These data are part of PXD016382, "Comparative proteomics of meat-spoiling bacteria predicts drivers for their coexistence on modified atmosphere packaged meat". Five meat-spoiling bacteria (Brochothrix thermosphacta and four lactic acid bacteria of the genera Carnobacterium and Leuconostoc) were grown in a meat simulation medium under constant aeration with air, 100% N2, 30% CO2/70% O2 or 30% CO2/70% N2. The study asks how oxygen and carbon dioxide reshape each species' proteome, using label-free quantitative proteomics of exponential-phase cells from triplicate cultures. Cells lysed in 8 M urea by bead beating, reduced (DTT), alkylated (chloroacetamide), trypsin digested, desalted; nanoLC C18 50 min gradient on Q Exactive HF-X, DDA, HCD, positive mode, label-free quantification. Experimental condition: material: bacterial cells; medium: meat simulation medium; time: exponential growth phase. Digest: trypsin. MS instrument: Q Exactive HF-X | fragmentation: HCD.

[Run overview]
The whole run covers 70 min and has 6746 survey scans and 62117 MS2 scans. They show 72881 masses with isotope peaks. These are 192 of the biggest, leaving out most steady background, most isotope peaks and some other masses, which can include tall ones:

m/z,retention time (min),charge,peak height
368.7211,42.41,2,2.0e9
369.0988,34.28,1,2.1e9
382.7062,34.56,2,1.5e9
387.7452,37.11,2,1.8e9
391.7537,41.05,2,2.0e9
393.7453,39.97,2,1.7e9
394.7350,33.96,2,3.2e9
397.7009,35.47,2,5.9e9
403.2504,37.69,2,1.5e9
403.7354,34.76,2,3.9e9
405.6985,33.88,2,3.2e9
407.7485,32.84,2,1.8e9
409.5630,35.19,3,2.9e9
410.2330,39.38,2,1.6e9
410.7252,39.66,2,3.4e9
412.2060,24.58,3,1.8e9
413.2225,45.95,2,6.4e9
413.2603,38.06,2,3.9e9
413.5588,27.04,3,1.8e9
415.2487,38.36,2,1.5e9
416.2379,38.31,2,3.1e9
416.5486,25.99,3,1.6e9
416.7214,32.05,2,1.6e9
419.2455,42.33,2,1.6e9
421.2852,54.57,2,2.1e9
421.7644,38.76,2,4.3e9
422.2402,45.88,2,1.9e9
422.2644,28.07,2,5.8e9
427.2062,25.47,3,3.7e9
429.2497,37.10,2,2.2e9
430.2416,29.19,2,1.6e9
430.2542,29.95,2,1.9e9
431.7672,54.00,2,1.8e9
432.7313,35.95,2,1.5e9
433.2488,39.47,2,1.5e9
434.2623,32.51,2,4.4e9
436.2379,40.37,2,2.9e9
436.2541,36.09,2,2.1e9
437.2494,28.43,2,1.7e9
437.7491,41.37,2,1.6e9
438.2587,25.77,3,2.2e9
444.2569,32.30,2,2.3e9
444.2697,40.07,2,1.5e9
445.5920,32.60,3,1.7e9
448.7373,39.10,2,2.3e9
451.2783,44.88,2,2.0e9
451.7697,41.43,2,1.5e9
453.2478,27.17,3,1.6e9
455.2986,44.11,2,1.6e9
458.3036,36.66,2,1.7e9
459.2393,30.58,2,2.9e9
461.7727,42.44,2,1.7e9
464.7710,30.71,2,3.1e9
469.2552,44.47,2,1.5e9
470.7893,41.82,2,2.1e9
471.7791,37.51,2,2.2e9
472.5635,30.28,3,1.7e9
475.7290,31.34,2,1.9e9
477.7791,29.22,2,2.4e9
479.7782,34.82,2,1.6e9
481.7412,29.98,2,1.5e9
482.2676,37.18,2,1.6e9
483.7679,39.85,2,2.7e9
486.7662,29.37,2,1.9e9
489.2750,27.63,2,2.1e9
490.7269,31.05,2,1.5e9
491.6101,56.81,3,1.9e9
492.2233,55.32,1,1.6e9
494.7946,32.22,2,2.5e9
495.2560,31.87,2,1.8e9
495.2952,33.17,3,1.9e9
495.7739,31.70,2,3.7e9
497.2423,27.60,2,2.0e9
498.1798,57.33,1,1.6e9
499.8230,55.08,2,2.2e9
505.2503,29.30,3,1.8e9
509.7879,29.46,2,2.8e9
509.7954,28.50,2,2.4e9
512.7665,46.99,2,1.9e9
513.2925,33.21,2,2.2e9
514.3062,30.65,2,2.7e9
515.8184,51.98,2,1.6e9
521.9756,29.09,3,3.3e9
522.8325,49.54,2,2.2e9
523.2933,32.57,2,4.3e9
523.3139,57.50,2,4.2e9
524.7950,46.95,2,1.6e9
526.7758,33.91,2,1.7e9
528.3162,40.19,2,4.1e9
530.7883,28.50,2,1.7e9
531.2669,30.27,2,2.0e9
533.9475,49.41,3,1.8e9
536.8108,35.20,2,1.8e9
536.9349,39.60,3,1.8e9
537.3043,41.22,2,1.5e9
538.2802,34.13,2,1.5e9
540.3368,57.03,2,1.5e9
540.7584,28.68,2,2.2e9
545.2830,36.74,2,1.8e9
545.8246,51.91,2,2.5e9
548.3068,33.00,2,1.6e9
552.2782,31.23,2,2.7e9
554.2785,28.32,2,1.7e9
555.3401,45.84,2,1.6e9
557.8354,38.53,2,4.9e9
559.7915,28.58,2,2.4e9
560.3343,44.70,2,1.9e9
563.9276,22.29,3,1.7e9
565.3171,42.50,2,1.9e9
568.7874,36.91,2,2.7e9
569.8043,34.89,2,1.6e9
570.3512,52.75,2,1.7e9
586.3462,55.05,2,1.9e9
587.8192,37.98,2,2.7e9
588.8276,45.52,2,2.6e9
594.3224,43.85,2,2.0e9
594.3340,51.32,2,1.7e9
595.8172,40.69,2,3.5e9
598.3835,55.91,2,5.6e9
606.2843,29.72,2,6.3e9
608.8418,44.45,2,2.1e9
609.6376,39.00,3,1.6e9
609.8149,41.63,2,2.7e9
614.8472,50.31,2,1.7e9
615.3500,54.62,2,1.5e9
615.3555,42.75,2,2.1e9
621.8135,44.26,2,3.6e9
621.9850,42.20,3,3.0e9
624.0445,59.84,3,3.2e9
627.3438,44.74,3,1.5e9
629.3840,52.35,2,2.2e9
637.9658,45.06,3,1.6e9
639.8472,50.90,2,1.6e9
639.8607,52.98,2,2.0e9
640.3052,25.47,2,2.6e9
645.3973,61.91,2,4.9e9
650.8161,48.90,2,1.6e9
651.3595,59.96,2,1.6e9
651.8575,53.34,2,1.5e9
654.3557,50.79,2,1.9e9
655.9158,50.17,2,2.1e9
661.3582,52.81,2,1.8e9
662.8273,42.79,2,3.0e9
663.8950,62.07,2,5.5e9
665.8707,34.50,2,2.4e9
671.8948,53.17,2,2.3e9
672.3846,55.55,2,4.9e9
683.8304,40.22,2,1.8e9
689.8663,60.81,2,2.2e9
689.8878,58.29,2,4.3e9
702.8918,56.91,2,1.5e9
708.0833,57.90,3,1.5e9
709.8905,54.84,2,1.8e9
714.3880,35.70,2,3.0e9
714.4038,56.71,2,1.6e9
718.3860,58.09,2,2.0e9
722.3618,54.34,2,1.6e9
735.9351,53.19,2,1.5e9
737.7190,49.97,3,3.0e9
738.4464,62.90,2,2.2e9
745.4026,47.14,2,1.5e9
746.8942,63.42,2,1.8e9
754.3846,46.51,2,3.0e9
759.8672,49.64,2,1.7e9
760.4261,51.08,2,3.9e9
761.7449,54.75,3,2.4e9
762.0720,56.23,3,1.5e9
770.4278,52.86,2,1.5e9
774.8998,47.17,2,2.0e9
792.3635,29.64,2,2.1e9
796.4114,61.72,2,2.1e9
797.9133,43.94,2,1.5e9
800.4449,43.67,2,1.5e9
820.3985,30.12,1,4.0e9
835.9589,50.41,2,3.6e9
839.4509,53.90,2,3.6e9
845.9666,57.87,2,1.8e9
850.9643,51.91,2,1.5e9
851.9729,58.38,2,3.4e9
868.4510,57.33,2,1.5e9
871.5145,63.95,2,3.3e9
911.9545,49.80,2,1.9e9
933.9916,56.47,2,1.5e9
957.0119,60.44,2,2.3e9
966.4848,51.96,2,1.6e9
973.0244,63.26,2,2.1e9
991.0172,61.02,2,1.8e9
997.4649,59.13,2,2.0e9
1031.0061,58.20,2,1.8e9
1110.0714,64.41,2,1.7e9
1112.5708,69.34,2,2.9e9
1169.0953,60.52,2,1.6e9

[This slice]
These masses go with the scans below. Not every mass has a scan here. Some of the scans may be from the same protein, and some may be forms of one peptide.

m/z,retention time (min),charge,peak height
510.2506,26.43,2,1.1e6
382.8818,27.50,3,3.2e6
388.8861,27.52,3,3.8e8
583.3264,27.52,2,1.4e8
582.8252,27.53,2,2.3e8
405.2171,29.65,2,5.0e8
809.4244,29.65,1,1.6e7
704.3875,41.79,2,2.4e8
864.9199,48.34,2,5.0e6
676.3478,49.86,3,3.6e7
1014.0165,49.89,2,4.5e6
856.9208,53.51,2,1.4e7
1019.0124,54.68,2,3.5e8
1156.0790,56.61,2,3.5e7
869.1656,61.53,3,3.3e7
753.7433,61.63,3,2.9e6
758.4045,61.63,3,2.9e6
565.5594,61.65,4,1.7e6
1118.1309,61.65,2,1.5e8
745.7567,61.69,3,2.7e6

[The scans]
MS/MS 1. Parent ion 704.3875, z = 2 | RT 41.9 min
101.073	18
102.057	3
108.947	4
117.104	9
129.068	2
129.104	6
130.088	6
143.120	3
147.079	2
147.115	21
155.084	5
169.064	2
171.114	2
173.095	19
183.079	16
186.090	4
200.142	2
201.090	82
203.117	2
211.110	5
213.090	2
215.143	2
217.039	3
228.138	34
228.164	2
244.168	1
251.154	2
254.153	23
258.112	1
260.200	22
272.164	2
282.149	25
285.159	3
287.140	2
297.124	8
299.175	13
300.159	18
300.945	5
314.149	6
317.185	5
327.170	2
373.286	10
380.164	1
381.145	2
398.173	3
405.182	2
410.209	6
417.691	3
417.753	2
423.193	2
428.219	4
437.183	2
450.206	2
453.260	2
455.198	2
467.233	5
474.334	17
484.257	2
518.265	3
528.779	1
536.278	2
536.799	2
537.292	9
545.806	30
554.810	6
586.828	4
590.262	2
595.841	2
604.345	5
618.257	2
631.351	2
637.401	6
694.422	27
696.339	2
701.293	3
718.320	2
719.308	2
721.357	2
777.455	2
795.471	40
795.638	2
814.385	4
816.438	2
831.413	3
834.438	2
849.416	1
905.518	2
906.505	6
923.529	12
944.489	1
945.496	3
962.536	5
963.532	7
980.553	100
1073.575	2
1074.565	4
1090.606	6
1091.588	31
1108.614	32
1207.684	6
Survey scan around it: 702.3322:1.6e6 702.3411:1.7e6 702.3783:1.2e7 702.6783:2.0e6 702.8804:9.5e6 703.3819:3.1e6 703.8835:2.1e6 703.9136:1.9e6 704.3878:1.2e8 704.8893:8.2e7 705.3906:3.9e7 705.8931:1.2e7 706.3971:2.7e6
Annotation:
101.07: imm Q
102.06: a1
129.10: y1-H2O
130.09: y1-NH3
143.12: internal AV-CO
147.12: y1
171.11: internal AV
173.10: a2
183.08: b2-H2O
186.09: internal QG
200.14: internal VQ-CO
201.09: b2
215.14: internal TI
228.14: internal VQ
260.20: y2
272.16: a3
282.15: b3-H2O
285.16: internal VQG
287.14: internal GQT
299.18: internal AVQ
300.16: b3
314.15: internal QGQ
373.29: y3
410.21: b4-H2O
423.19: internal TGYT
428.22: b4
450.21: internal QTGY
453.26: y8-H2O²⁺
467.23: b5-H2O
474.33: y4
545.81: y10-H2O²⁺
554.81: y10²⁺
604.35: y11²⁺
631.35: y12-NH3²⁺
637.40: y5
694.42: y6
696.34: b7-H2O
777.46: y7-H2O
795.47: y7
905.52: y8-H2O
906.51: y8-NH3
923.53: y8
962.54: y9-H2O
963.53: y9-NH3
980.55: y9
1090.61: y10-H2O
1091.59: y10-NH3
1108.61: y10
1207.68: y11
Matches: {"EAVQGQTGYTILK": 0.99}
Source protein: Foldase protein PrsA (prsA, A0A2R7ZZ56)

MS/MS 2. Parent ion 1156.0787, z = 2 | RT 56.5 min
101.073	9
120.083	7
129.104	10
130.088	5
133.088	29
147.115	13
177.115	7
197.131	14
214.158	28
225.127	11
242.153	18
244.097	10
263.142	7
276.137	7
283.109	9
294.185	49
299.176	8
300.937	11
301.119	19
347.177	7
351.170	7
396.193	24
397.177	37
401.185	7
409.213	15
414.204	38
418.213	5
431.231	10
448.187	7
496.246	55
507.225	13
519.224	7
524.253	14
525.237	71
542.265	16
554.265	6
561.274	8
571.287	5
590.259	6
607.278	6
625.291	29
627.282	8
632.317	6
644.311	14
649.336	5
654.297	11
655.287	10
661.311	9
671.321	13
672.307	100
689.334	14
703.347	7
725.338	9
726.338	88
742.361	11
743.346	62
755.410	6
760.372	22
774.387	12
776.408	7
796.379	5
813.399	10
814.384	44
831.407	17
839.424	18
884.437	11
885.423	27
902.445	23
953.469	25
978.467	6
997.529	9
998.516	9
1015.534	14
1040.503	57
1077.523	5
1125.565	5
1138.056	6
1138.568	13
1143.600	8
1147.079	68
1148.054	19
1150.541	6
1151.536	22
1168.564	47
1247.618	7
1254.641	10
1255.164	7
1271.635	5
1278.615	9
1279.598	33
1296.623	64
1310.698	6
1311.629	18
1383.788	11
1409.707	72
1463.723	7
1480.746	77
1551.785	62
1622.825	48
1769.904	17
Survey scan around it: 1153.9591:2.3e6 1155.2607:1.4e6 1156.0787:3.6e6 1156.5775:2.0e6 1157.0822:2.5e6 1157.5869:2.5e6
Annotation:
101.07: a1
120.08: imm F
129.10: y1-H2O
130.09: y1-NH3
147.12: y1
214.16: a2
225.13: b2-NH3
242.15: b2
244.10: internal DQ
276.14: internal QF
294.19: y2
299.18: b3
301.12: internal GDQ
347.18: internal QFA
396.19: b4-H2O
397.18: b4-NH3
409.21: y3
414.20: b4
418.21: internal QFAA
448.19: internal GDQF
496.25: y4
524.25: b5-H2O
525.24: b5-NH3
542.27: b5
607.28: y5-H2O
625.29: y5
671.32: b6-H2O
672.31: b6-NH3
689.33: b6
726.34: y6
742.36: b7-H2O
743.35: b7-NH3
760.37: b7
813.40: b8-H2O
814.38: b8-NH3
831.41: b8
839.42: y7
884.44: b9-H2O
885.42: b9-NH3
902.45: b9
953.47: y8
997.53: b10-H2O
998.52: b10-NH3
1015.53: b10
1040.50: y9
1143.60: b11
1147.08: precursor-H2O²⁺
1151.54: y10-NH3
1168.56: y10
1278.62: y11-H2O
1279.60: y11-NH3
1296.62: y11
1409.71: y12
1463.72: y13-NH3
1480.75: y13
1551.79: y14
1622.83: y15
1769.90: y16
Matches: {"QLGDQFAAALQQSNITESDFK": 0.99}
Source protein: Foldase protein PrsA (prsA, A0A2R7ZZ56)

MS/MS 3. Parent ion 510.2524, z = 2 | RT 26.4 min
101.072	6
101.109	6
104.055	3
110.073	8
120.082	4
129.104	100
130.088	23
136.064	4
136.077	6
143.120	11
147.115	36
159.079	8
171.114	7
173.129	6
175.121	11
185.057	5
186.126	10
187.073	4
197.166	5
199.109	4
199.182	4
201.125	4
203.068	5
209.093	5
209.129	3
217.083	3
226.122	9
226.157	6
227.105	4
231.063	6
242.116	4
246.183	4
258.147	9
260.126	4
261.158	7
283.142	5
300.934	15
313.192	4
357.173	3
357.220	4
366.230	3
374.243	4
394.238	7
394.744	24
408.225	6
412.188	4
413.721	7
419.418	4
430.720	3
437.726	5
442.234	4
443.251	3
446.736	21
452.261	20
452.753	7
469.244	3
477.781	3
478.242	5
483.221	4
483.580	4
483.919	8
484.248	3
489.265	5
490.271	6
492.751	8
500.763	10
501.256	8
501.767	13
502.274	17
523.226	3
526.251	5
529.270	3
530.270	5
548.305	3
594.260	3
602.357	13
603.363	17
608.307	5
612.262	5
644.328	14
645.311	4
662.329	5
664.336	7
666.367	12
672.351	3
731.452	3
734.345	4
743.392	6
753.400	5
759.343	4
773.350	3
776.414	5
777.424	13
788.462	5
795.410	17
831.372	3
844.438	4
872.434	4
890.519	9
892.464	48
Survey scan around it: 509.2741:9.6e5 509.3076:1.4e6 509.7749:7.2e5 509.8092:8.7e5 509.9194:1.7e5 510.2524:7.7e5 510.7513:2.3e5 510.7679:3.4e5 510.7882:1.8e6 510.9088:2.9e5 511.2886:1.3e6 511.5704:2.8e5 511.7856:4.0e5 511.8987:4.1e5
Annotation:
101.11: a1
120.08: imm F
129.10: y1-H2O
130.09: y1-NH3
147.12: y1
209.09: b2-NH3
226.12: b2
242.12: b5²⁺
261.16: y2
283.14: b3
408.23: y3
412.19: b4
483.22: b5
594.26: b6-H2O
608.31: y5
612.26: b6
759.34: b7
Matches: {"KD[Dehydrated]GEAEFNK": 0.80, "KDGE[Dehydrated]AEFNK": 0.10}
Positional isomers that this scan does not fully resolve.
Source protein: Foldase protein PrsA (prsA, A0A2R7ZZ56)

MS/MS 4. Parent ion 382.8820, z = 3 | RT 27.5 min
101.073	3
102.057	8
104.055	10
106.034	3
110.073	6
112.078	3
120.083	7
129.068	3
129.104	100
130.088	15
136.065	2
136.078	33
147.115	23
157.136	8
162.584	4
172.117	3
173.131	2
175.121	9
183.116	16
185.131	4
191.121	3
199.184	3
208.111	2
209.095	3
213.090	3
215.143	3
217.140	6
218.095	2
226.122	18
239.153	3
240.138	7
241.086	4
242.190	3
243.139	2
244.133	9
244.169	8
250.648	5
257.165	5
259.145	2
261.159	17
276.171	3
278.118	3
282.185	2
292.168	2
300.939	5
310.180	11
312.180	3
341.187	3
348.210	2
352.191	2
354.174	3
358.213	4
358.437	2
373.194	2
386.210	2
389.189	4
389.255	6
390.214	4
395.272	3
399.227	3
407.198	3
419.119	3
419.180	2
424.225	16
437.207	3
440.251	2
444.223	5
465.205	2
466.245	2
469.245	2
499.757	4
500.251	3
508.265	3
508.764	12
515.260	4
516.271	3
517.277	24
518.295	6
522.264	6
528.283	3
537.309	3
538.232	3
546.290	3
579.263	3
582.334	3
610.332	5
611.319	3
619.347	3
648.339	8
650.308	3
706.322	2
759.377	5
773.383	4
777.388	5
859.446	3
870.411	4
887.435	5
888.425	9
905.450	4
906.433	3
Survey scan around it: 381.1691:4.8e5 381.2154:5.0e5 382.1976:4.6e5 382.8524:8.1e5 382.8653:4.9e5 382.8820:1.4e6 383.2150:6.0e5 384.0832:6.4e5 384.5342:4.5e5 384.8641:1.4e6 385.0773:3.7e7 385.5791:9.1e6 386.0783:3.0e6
Annotation:
101.07: imm Q
102.06: imm E
129.10: y1-H2O
130.09: y1-NH3
136.08: imm Y
147.12: y1
242.19: b2
244.13: y2-NH3
261.16: y2
386.21: internal KQE
407.20: y3-NH3
424.23: y3
444.22: y7-H2O²⁺
508.76: y8-NH3²⁺
517.28: y8²⁺
537.31: y4
582.33: a5
610.33: b5
648.34: y5
759.38: y6-H2O
777.39: y6
887.44: y7-H2O
888.43: y7-NH3
905.45: y7
Matches: {"IKQEE[Dehydrated]LYNK": 0.70, "IKQE[Dehydrated]ELYNK": 0.20}
Positional isomers that this scan does not fully resolve.
Source protein: Foldase protein PrsA (prsA, A0A2R7ZZ56)

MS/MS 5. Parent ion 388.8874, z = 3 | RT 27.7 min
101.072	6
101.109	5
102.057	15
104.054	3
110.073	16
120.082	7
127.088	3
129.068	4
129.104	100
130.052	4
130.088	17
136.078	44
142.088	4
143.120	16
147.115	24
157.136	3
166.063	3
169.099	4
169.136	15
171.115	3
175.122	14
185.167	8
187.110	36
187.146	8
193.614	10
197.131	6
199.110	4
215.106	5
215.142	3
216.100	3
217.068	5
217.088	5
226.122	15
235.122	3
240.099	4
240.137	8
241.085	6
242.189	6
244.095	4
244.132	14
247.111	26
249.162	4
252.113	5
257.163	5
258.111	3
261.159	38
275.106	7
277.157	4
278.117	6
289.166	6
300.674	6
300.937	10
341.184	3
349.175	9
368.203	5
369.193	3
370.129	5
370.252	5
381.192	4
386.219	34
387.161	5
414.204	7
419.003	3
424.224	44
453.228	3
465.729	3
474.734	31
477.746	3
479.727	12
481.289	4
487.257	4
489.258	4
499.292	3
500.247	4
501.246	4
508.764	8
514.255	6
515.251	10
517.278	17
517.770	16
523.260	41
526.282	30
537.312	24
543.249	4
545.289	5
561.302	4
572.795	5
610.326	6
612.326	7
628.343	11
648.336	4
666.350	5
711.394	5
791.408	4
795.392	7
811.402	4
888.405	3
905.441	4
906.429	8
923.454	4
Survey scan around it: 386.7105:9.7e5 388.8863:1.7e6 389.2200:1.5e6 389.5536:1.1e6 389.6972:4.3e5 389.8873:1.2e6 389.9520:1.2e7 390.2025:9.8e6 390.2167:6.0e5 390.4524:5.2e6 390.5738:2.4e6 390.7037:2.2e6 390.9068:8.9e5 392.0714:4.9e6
Annotation:
101.07: imm Q
101.11: imm K
102.06: imm E
129.10: y1-H2O
130.09: y1-NH3
136.08: imm Y
147.12: y1
242.19: b2
244.13: y2-NH3
261.16: y2
370.25: b3
424.22: y3
453.23: y7-H2O²⁺
481.29: b4-H2O
499.29: b4
515.25: internal KQEE
517.28: y8-H2O²⁺
517.77: y8-NH3²⁺
526.28: y8²⁺
537.31: y4
610.33: b5-H2O
628.34: b5
648.34: y5-H2O
666.35: y5
795.39: y6
905.44: y7-H2O
906.43: y7-NH3
923.45: y7
Matches: {"IKQEELYNK": 0.99}
Source protein: Foldase protein PrsA (prsA, A0A2R7ZZ56)

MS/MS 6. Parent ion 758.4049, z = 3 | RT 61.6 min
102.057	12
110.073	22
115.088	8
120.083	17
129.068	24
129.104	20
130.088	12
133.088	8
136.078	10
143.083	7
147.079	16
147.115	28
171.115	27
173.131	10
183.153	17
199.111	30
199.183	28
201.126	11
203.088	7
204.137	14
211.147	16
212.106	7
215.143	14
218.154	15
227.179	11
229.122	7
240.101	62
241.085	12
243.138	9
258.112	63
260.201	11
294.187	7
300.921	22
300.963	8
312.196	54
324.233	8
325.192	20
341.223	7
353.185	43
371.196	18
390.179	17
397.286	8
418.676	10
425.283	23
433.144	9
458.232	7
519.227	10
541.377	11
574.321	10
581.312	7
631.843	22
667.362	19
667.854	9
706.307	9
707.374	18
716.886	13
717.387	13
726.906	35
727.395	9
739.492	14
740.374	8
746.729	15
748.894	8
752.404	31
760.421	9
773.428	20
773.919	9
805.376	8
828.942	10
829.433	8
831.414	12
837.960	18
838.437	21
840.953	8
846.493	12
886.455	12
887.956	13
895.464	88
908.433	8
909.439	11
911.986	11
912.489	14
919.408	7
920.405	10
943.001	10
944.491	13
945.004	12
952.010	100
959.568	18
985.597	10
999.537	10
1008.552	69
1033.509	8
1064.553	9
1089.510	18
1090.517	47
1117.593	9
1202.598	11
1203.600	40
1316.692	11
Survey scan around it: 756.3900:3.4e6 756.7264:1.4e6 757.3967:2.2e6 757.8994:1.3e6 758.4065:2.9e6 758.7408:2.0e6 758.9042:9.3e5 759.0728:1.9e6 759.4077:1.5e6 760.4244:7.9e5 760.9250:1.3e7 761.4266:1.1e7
Annotation: nothing assigned
Matches: none found

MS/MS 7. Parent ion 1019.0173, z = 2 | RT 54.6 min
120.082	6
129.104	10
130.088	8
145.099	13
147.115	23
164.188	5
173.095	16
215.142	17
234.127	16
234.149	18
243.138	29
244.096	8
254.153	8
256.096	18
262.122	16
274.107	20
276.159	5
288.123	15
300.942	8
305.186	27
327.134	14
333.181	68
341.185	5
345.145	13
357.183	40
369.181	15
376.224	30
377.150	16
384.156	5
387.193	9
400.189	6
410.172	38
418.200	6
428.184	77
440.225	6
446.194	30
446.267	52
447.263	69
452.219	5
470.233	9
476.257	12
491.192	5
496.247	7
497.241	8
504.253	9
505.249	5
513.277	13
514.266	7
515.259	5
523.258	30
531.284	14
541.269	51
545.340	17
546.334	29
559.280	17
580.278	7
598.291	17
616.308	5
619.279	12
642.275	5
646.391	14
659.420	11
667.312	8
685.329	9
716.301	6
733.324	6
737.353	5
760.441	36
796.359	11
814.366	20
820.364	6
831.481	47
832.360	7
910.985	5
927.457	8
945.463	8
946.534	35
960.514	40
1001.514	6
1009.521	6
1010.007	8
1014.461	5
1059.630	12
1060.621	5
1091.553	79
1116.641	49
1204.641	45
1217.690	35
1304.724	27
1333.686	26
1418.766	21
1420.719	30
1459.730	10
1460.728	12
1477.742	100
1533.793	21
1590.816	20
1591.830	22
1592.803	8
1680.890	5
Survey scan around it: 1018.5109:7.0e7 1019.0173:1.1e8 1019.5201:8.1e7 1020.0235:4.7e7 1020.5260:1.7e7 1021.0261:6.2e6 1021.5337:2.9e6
Annotation:
120.08: imm F
129.10: y1-H2O
130.09: y1-NH3
147.12: y1
215.14: a2
234.15: y2
243.14: b2
288.12: internal DAT
305.19: y3
357.18: b3
376.22: y4
377.15: internal NFD
387.19: internal TGLD
447.26: y5
476.26: a4
491.19: internal NFDN
504.25: b4
546.33: y6
619.28: b5
659.42: y7
716.30: b6-NH3
733.32: b6
820.36: b7
946.53: y10
1116.64: y12
1217.69: y13
1304.72: y14
1418.77: y15
1533.79: y16
Matches: {"IENFDNSTGLDATLVAAASK": 0.90}
Source protein: Foldase protein PrsA (prsA, A0A2R7ZZ56)

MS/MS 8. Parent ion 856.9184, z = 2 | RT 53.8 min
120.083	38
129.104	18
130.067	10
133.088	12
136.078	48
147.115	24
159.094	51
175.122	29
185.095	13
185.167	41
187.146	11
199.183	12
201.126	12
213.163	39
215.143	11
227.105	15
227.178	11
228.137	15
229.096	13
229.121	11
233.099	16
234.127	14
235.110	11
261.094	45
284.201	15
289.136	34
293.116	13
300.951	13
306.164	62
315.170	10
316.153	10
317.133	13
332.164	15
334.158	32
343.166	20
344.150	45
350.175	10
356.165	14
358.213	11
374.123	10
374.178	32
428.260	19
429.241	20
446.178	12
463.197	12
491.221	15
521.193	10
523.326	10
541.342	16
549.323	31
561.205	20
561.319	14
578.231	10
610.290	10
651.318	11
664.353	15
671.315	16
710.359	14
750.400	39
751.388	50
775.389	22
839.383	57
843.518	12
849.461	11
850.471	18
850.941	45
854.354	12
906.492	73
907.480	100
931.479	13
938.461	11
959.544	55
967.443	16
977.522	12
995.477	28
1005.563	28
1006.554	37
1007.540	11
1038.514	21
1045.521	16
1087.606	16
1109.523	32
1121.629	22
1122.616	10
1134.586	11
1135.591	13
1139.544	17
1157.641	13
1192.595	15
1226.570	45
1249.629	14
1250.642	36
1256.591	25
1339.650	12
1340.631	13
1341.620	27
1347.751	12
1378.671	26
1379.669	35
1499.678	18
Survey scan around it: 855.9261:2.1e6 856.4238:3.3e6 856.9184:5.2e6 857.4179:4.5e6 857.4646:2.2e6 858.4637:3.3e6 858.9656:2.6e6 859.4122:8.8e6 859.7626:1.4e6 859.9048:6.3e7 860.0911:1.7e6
Annotation:
129.10: y1-H2O
136.08: imm Y
147.12: y1
233.10: a2
261.09: b2
356.17: b3-H2O
374.18: b3
610.29: y5
854.35: y7
967.44: y8
1139.54: y10
1226.57: y11
1339.65: y12
Matches: {"EMLISTALEDQYGDK": 0.90}
Source protein: Foldase protein PrsA (prsA, A0A2R7ZZ56)
Apparently also in the isolation window: WFEDEVGVSNGAFVR (2+), giving y1 175.12, b2 334.16, y5 549.32, b4 578.23, y7 750.40, y9 906.49, y10 1005.56, y12 1249.63, y13 1378.67

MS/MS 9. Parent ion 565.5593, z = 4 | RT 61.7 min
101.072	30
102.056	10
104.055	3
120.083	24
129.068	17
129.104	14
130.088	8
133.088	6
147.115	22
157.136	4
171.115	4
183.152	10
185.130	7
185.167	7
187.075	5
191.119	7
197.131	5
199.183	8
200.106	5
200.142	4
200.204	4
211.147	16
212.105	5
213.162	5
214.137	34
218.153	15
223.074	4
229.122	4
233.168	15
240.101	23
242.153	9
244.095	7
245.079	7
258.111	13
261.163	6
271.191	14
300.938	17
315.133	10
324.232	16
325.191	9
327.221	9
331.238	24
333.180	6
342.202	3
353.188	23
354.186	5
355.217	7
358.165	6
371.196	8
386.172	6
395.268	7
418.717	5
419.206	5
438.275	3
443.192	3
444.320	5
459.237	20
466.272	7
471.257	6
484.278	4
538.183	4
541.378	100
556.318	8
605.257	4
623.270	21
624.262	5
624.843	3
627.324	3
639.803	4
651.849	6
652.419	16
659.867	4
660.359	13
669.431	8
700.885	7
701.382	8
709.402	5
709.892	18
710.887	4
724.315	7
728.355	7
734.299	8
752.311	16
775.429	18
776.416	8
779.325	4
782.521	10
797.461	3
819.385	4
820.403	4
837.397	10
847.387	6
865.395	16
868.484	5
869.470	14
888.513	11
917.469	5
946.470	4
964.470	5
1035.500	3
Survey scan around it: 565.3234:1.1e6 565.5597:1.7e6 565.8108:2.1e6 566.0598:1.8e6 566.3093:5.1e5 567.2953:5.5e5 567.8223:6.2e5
Annotation:
101.07: imm Q
102.06: a1
129.10: y1-H2O
130.09: y1-NH3
147.12: y1
200.14: y2-H2O
218.15: y2
240.10: b2-H2O
258.11: b2
271.19: y5²⁺
315.13: internal ADQ
324.23: internal PIL
331.24: y3
353.19: b3-H2O
371.20: b3
386.17: internal ADQA
395.27: internal PILA
443.19: internal DQAQ
444.32: y4
466.27: b4-H2O
484.28: b4
541.38: y5
605.26: b5-H2O
623.27: b5
652.42: y6-NH3
669.43: y6
724.32: a6
734.30: b6-H2O
752.31: b6
782.52: y7
837.40: a7
847.39: b7-H2O
865.40: b7
946.47: b8-H2O
964.47: b8
1035.50: b9
Matches: {"EQIIDEIVADQAQLQPILAK plus an aluminium ion in place of three protons (+23.958 Da), site not determined": 0.90}
Source protein: Foldase protein PrsA (prsA, A0A2R7ZZ56)

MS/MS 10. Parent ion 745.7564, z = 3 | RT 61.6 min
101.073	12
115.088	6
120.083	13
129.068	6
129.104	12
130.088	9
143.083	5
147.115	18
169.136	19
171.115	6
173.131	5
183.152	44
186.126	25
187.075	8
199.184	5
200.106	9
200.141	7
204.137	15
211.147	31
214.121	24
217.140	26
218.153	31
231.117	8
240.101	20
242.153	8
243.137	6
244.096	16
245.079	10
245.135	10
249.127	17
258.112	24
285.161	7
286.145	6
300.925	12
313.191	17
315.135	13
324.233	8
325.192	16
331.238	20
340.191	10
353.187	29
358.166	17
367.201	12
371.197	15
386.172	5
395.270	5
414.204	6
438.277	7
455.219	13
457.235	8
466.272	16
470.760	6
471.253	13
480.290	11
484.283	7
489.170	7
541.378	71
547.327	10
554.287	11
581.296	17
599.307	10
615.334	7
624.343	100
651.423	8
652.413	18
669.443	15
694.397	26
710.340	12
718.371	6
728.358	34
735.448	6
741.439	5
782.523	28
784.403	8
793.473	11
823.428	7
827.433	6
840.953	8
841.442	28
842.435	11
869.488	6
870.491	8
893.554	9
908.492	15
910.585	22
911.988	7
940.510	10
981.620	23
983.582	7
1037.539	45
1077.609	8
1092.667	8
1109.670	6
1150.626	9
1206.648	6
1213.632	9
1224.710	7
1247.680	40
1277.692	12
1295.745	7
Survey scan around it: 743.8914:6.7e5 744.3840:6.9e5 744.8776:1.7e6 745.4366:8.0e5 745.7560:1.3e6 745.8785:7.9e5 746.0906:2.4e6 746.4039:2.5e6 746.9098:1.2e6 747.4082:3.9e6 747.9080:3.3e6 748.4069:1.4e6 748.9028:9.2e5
Compared with scan 9, this peptide measures about 23.96 Da lighter. Recurring here: scan 9's b3, b4, y1, y2, y3, y5, y6 and y7. Shifted by that mass: scan 9's b5 to 599.31, b6 to 728.36, b7 to 841.44, b8 to 940.51.
Annotation:
101.07: imm Q
129.10: y1-H2O
130.09: y1-NH3
147.12: y1
200.14: y2-H2O
218.15: y2
240.10: b2-H2O
258.11: b2
286.15: internal VAD
313.19: internal AQL
315.14: internal ADQ
324.23: internal PIL
331.24: y3
353.19: b3-H2O
358.17: internal IDE
371.20: b3
386.17: internal ADQA
395.27: internal PILA
414.20: internal VADQ
457.24: internal DEIV
466.27: b4-H2O
471.25: internal IIDE
484.28: b4
541.38: y5
581.30: b5-H2O
599.31: b5
652.41: y6-NH3
669.44: y6
710.34: b6-H2O
728.36: b6
782.52: y7
823.43: b7-H2O
841.44: b7
893.55: y8-NH3
910.59: y8
940.51: b8
981.62: y9
1224.71: y11
1295.75: y12
Matches: {"EQIIDEIVADQAQLQPILAK": 0.99}
Source protein: Foldase protein PrsA (prsA, A0A2R7ZZ56)

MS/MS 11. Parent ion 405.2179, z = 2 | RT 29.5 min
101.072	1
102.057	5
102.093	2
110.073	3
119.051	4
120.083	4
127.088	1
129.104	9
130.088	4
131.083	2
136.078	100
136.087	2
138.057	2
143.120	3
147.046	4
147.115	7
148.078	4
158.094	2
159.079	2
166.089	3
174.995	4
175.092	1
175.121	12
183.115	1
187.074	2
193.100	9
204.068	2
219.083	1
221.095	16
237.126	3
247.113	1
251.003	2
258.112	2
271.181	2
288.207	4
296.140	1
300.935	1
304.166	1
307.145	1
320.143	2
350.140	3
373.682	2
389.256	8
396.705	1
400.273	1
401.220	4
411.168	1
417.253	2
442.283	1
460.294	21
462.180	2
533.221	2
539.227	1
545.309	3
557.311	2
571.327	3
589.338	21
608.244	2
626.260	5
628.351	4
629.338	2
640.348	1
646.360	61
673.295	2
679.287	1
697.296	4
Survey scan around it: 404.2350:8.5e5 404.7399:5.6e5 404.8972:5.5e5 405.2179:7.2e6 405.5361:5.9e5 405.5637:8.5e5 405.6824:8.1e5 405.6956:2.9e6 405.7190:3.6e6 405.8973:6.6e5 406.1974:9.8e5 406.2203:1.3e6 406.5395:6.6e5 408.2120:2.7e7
Annotation:
102.06: imm E
136.08: imm Y
158.09: y1-NH3
159.08: internal GE-CO
175.12: y1
187.07: internal GE
193.10: a2
221.10: b2
258.11: internal GEA
271.18: y2-NH3
288.21: y2
350.14: b3
389.26: y3
396.71: precursor-NH3²⁺
442.28: y4-H2O
460.29: y4
571.33: y5-H2O
589.34: y5
628.35: y6-H2O
629.34: y6-NH3
646.36: y6
Matches: {"YGEATLR": 0.99}
Source protein: Foldase protein PrsA (prsA, A0A2R7ZZ56)

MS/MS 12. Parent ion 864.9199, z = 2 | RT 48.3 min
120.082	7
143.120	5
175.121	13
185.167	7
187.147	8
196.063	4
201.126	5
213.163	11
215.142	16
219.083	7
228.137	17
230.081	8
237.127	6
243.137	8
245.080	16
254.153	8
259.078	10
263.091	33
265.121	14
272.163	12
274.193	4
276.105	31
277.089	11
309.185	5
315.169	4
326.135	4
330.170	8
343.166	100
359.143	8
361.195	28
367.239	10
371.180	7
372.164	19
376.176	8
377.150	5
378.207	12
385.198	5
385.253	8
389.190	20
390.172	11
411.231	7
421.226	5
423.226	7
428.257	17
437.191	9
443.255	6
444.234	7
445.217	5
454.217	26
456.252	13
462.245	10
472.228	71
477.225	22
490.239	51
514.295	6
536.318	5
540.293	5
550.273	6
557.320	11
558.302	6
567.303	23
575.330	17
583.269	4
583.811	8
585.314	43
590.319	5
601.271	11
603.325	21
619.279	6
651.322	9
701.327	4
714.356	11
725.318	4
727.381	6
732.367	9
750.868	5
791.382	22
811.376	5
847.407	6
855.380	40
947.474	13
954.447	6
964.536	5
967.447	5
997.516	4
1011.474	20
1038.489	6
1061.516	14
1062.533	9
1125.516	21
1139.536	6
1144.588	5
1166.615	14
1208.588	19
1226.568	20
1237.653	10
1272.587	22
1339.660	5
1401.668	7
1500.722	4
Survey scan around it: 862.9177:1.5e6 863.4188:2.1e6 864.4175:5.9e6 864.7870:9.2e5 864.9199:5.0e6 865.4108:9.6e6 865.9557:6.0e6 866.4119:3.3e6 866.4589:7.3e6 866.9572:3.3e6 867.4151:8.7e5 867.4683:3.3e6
Relative to scan 8, this peptide measures about 16.00 Da heavier. Shared peaks include that scan's y8, y10, y11 and y12. Moved by the same mass: that scan's b2 to 277.09, b3 to 390.17.
Annotation:
259.08: b2-H2O
277.09: b2
372.16: b3-H2O
390.17: b3
725.32: y6
791.38: y14-H2O²⁺
967.45: y8
1038.49: y9
1139.54: y10
1226.57: y11
1339.66: y12
Matches: {"EM[Oxidation]LISTALEDQYGDK": 0.90}
Source protein: Foldase protein PrsA (prsA, A0A2R7ZZ56)

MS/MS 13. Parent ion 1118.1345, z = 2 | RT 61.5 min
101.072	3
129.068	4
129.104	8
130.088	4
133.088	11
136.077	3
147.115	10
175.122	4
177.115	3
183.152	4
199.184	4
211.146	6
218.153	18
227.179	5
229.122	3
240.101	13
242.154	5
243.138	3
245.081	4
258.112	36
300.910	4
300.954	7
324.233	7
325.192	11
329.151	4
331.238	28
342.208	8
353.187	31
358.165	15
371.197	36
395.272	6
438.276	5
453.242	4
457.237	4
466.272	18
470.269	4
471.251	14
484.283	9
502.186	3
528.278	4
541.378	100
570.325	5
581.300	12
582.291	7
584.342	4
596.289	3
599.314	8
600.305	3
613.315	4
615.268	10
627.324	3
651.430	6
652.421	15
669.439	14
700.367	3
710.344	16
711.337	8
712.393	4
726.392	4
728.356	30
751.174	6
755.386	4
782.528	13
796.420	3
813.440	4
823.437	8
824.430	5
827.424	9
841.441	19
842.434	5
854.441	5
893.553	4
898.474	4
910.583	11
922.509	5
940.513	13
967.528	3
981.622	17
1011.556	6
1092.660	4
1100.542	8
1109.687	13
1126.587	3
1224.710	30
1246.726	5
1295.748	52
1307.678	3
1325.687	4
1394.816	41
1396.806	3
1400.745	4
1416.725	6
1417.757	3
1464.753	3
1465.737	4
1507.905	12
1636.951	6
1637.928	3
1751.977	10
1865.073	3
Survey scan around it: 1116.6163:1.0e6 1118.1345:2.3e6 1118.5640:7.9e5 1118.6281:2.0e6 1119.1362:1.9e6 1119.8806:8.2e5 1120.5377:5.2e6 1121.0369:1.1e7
The same neutral mass as scan 10, in a different charge state and at about the same time. The peaks in common include that scan's y3, y5, y6, y7, y8, y9, y11 and y12.
Annotation:
101.07: imm Q
129.10: y1-H2O
130.09: y1-NH3
147.12: y1
183.15: internal PI-CO
199.18: internal II-CO
211.15: internal PI
218.15: y2
227.18: internal II
229.12: internal ID
240.10: b2-H2O
242.15: internal QI
243.14: internal EI
245.08: internal DE
258.11: b2
324.23: internal PIL
331.24: y3
342.21: internal IID
353.19: b3-H2O
358.17: internal IDE
371.20: b3
395.27: internal PILA
457.24: internal DEIV
466.27: b4-H2O
470.27: internal QIID
471.25: internal IIDE
484.28: b4
541.38: y5
581.30: b5-H2O
599.31: b5
669.44: y6
710.34: b6-H2O
728.36: b6
782.53: y7
813.44: a7
823.44: b7-H2O
841.44: b7
893.55: y8-NH3
910.58: y8
922.51: b8-H2O
940.51: b8
981.62: y9
1011.56: b9
1092.66: y10-NH3
1109.69: y10
1126.59: b10
1224.71: y11
1295.75: y12
1325.69: b12
1394.82: y13
1507.91: y14
1636.95: y15
1751.98: y16
1865.07: y17
Matches: {"EQIIDEIVADQAQLQPILAK": 0.99}
Source protein: Foldase protein PrsA (prsA, A0A2R7ZZ56)

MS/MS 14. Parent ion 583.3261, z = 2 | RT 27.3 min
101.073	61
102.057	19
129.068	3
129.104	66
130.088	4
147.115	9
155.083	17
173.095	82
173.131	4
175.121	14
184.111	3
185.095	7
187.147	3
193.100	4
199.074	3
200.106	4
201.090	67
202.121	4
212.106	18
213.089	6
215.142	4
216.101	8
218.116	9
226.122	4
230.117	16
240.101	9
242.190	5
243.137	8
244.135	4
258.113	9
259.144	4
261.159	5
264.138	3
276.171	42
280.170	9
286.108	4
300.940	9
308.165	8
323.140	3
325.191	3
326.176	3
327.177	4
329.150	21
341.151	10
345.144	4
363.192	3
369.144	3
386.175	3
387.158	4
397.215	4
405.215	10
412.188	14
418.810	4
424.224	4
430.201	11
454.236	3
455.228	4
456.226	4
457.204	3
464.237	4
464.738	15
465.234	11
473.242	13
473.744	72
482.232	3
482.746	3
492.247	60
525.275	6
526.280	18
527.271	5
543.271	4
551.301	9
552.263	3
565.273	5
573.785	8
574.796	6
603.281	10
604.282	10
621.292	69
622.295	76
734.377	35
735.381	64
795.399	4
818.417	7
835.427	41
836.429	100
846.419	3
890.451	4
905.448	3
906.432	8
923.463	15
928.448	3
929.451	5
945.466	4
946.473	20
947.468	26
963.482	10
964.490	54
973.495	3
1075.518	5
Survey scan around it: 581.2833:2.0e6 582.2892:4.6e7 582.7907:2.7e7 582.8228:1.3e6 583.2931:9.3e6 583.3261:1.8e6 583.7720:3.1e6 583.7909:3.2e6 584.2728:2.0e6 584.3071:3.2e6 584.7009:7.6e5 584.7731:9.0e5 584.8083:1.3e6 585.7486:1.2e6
Annotation:
101.07: imm Q
102.06: imm E
129.10: y1-H2O
130.09: y1-NH3
147.12: y1
242.19: b2
244.14: y2-NH3
261.16: y2
424.22: y3
526.28: y8²⁺
795.40: y6
905.45: y7-H2O
906.43: y7-NH3
923.46: y7
Matches: {"IKQEELYNK at M+1": 0.75}
Source protein: Foldase protein PrsA (prsA, A0A2R7ZZ56), if the peptide is right

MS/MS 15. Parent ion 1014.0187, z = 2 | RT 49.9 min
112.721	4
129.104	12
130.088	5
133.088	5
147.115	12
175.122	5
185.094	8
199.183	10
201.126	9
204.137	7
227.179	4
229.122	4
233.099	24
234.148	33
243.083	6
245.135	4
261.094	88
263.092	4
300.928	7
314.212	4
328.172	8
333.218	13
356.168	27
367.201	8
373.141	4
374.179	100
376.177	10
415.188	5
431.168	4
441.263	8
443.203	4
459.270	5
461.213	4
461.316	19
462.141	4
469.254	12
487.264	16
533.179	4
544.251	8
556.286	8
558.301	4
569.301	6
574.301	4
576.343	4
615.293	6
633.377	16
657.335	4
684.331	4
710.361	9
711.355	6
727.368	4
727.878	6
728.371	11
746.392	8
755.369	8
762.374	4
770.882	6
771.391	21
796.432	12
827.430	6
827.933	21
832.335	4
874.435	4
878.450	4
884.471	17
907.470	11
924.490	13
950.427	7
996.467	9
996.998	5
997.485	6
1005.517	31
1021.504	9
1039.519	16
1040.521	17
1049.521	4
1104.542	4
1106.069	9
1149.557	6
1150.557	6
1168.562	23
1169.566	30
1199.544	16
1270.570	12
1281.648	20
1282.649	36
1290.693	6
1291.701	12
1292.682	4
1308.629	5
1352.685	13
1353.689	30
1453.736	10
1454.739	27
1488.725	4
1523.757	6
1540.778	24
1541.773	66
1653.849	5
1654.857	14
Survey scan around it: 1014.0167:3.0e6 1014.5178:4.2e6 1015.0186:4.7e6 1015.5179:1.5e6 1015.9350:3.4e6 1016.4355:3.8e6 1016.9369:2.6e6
Compared with scan 8, this peptide measures about 314.20 Da heavier. The peaks in common include that scan's b2, b3 and y1. Shifted by that mass: that scan's y5 to 924.49 (y8 here), y7 to 1168.56 (y10 here), y8 to 1281.65 (y11 here), y10 to 1453.74 (y13 here), y11 to 1540.78 (y14 here).
Annotation:
129.10: y1-H2O
130.09: y1-NH3
147.12: y1
199.18: internal LI-CO
201.13: internal IS
227.18: internal LI
233.10: a2
234.15: y2
243.08: b2-H2O
245.14: internal ML
261.09: b2
314.21: internal LIS
333.22: y3
356.17: b3-H2O
373.14: internal EDQ
374.18: b3
459.27: a4
461.32: y4
469.25: b4-H2O
487.26: b4
556.29: b5-H2O
574.30: b5
576.34: y5
657.34: b6-H2O
727.37: y13²⁺
728.37: b7-H2O
746.39: b7
762.37: y14-NH3²⁺
770.88: y14²⁺
796.43: y7
827.43: y15²⁺
907.47: y8-NH3
924.49: y8
1021.50: y9-H2O
1039.52: y9
1040.52: y9 iso1
1150.56: y10-H2O
1168.56: y10
1169.57: y10 iso1
1281.65: y11
1352.69: y12
1453.74: y13
1540.78: y14
1653.85: y15
Matches: {"EMLISTALEDQYGDKVSK": 0.99}
Source protein: Foldase protein PrsA (prsA, A0A2R7ZZ56)

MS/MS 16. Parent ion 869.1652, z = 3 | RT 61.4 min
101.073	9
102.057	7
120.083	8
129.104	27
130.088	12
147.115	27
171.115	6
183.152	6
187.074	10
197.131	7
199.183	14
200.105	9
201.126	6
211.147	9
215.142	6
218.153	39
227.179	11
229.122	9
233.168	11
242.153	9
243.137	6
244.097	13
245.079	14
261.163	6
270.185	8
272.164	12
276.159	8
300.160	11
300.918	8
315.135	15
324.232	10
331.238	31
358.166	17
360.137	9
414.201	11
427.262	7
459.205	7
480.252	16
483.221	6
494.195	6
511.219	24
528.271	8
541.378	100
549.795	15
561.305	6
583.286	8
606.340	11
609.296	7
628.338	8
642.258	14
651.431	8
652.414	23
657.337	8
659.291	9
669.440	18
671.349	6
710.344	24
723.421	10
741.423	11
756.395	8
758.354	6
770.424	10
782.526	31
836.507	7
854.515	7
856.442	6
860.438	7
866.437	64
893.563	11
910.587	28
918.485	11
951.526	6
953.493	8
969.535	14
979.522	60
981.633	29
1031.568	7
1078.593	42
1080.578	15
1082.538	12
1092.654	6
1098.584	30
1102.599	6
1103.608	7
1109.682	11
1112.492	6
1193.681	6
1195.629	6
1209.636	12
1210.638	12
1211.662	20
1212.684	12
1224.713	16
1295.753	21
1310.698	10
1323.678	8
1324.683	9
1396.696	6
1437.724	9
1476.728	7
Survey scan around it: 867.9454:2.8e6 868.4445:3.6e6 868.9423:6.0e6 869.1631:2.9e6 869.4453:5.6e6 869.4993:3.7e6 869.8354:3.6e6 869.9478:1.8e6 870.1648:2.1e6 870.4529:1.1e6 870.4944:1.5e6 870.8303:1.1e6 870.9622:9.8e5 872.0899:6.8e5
Compared with scan 13, the neutral mass is about 370.22 Da heavier. The peaks in common include that scan's y5, y6, y7, y8, y9, y10, y11 and y12. Moved by the same mass: that scan's b2 to 628.34 (b5 here), b3 to 741.42 (b6 here), b4 to 854.52 (b7 here), b5 to 969.54 (b8 here), b6 to 1098.58 (b9 here).
Annotation:
101.07: imm Q
102.06: a1
129.10: y1-H2O
130.09: y1-NH3
147.12: y1
201.13: y2-NH3
215.14: a2
218.15: y2
243.14: b2
315.14: internal ADQ
324.23: internal PIL
331.24: y3
358.17: internal IDE
414.20: internal VADQ
541.38: y5
549.80: b9²⁺
606.34: b10²⁺
628.34: b5
652.41: y6-NH3
669.44: y6
741.42: b6
782.53: y7
836.51: b7-H2O
854.52: b7
893.56: y8-NH3
910.59: y8
951.53: b8-H2O
969.54: b8
981.63: y9
1080.58: b9-H2O
1092.65: y10-NH3
1098.58: b9
1109.68: y10
1211.66: b10
1224.71: y11
1295.75: y12
Matches: {"ELKEQIIDEIVADQAQLQPILAK": 0.99}
Source protein: Foldase protein PrsA (prsA, A0A2R7ZZ56)

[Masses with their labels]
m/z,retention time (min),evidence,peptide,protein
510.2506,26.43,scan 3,KD[Dehydrated]GEAEFNK (site uncertain),prsA
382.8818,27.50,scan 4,IKQEE[Dehydrated]LYNK (site uncertain),prsA
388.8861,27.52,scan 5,IKQEELYNK,prsA
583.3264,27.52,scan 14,IKQEELYNK at M+1 (uncertain),"prsA, if the peptide is right"
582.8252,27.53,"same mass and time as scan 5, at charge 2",IKQEELYNK,prsA
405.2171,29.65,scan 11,YGEATLR,prsA
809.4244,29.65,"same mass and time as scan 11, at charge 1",YGEATLR,prsA
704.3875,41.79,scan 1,EAVQGQTGYTILK,prsA
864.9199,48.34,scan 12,EM[Oxidation]LISTALEDQYGDK,prsA
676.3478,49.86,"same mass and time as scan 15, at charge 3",EMLISTALEDQYGDKVSK,prsA
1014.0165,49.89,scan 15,EMLISTALEDQYGDKVSK,prsA
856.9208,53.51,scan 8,EMLISTALEDQYGDK,prsA
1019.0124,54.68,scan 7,IENFDNSTGLDATLVAAASK,prsA
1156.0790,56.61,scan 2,QLGDQFAAALQQSNITESDFK,prsA
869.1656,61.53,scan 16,ELKEQIIDEIVADQAQLQPILAK,prsA
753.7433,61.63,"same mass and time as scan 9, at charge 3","EQIIDEIVADQAQLQPILAK, carrying an aluminium ion in place of three protons (+23.958 Da) at an undetermined site",prsA
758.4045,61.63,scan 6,unknown,-
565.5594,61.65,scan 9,"EQIIDEIVADQAQLQPILAK and an aluminium ion in place of three protons (+23.958 Da), position not fixed by the fragments",prsA
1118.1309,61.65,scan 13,EQIIDEIVADQAQLQPILAK,prsA
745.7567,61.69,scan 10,EQIIDEIVADQAQLQPILAK,prsA

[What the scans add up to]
- Scans 1, 2, 3, 4, 5, 7, 8, 9, 10, 11, 12, 13, 15 and 16: 10 peptides of Foldase protein PrsA (prsA, A0A2R7ZZ56). These scans cover residues 34-42, 47-80, 84-104, 185-204, 213-225 and 241-263 of its 295 residues. Scan 14 may belong here too.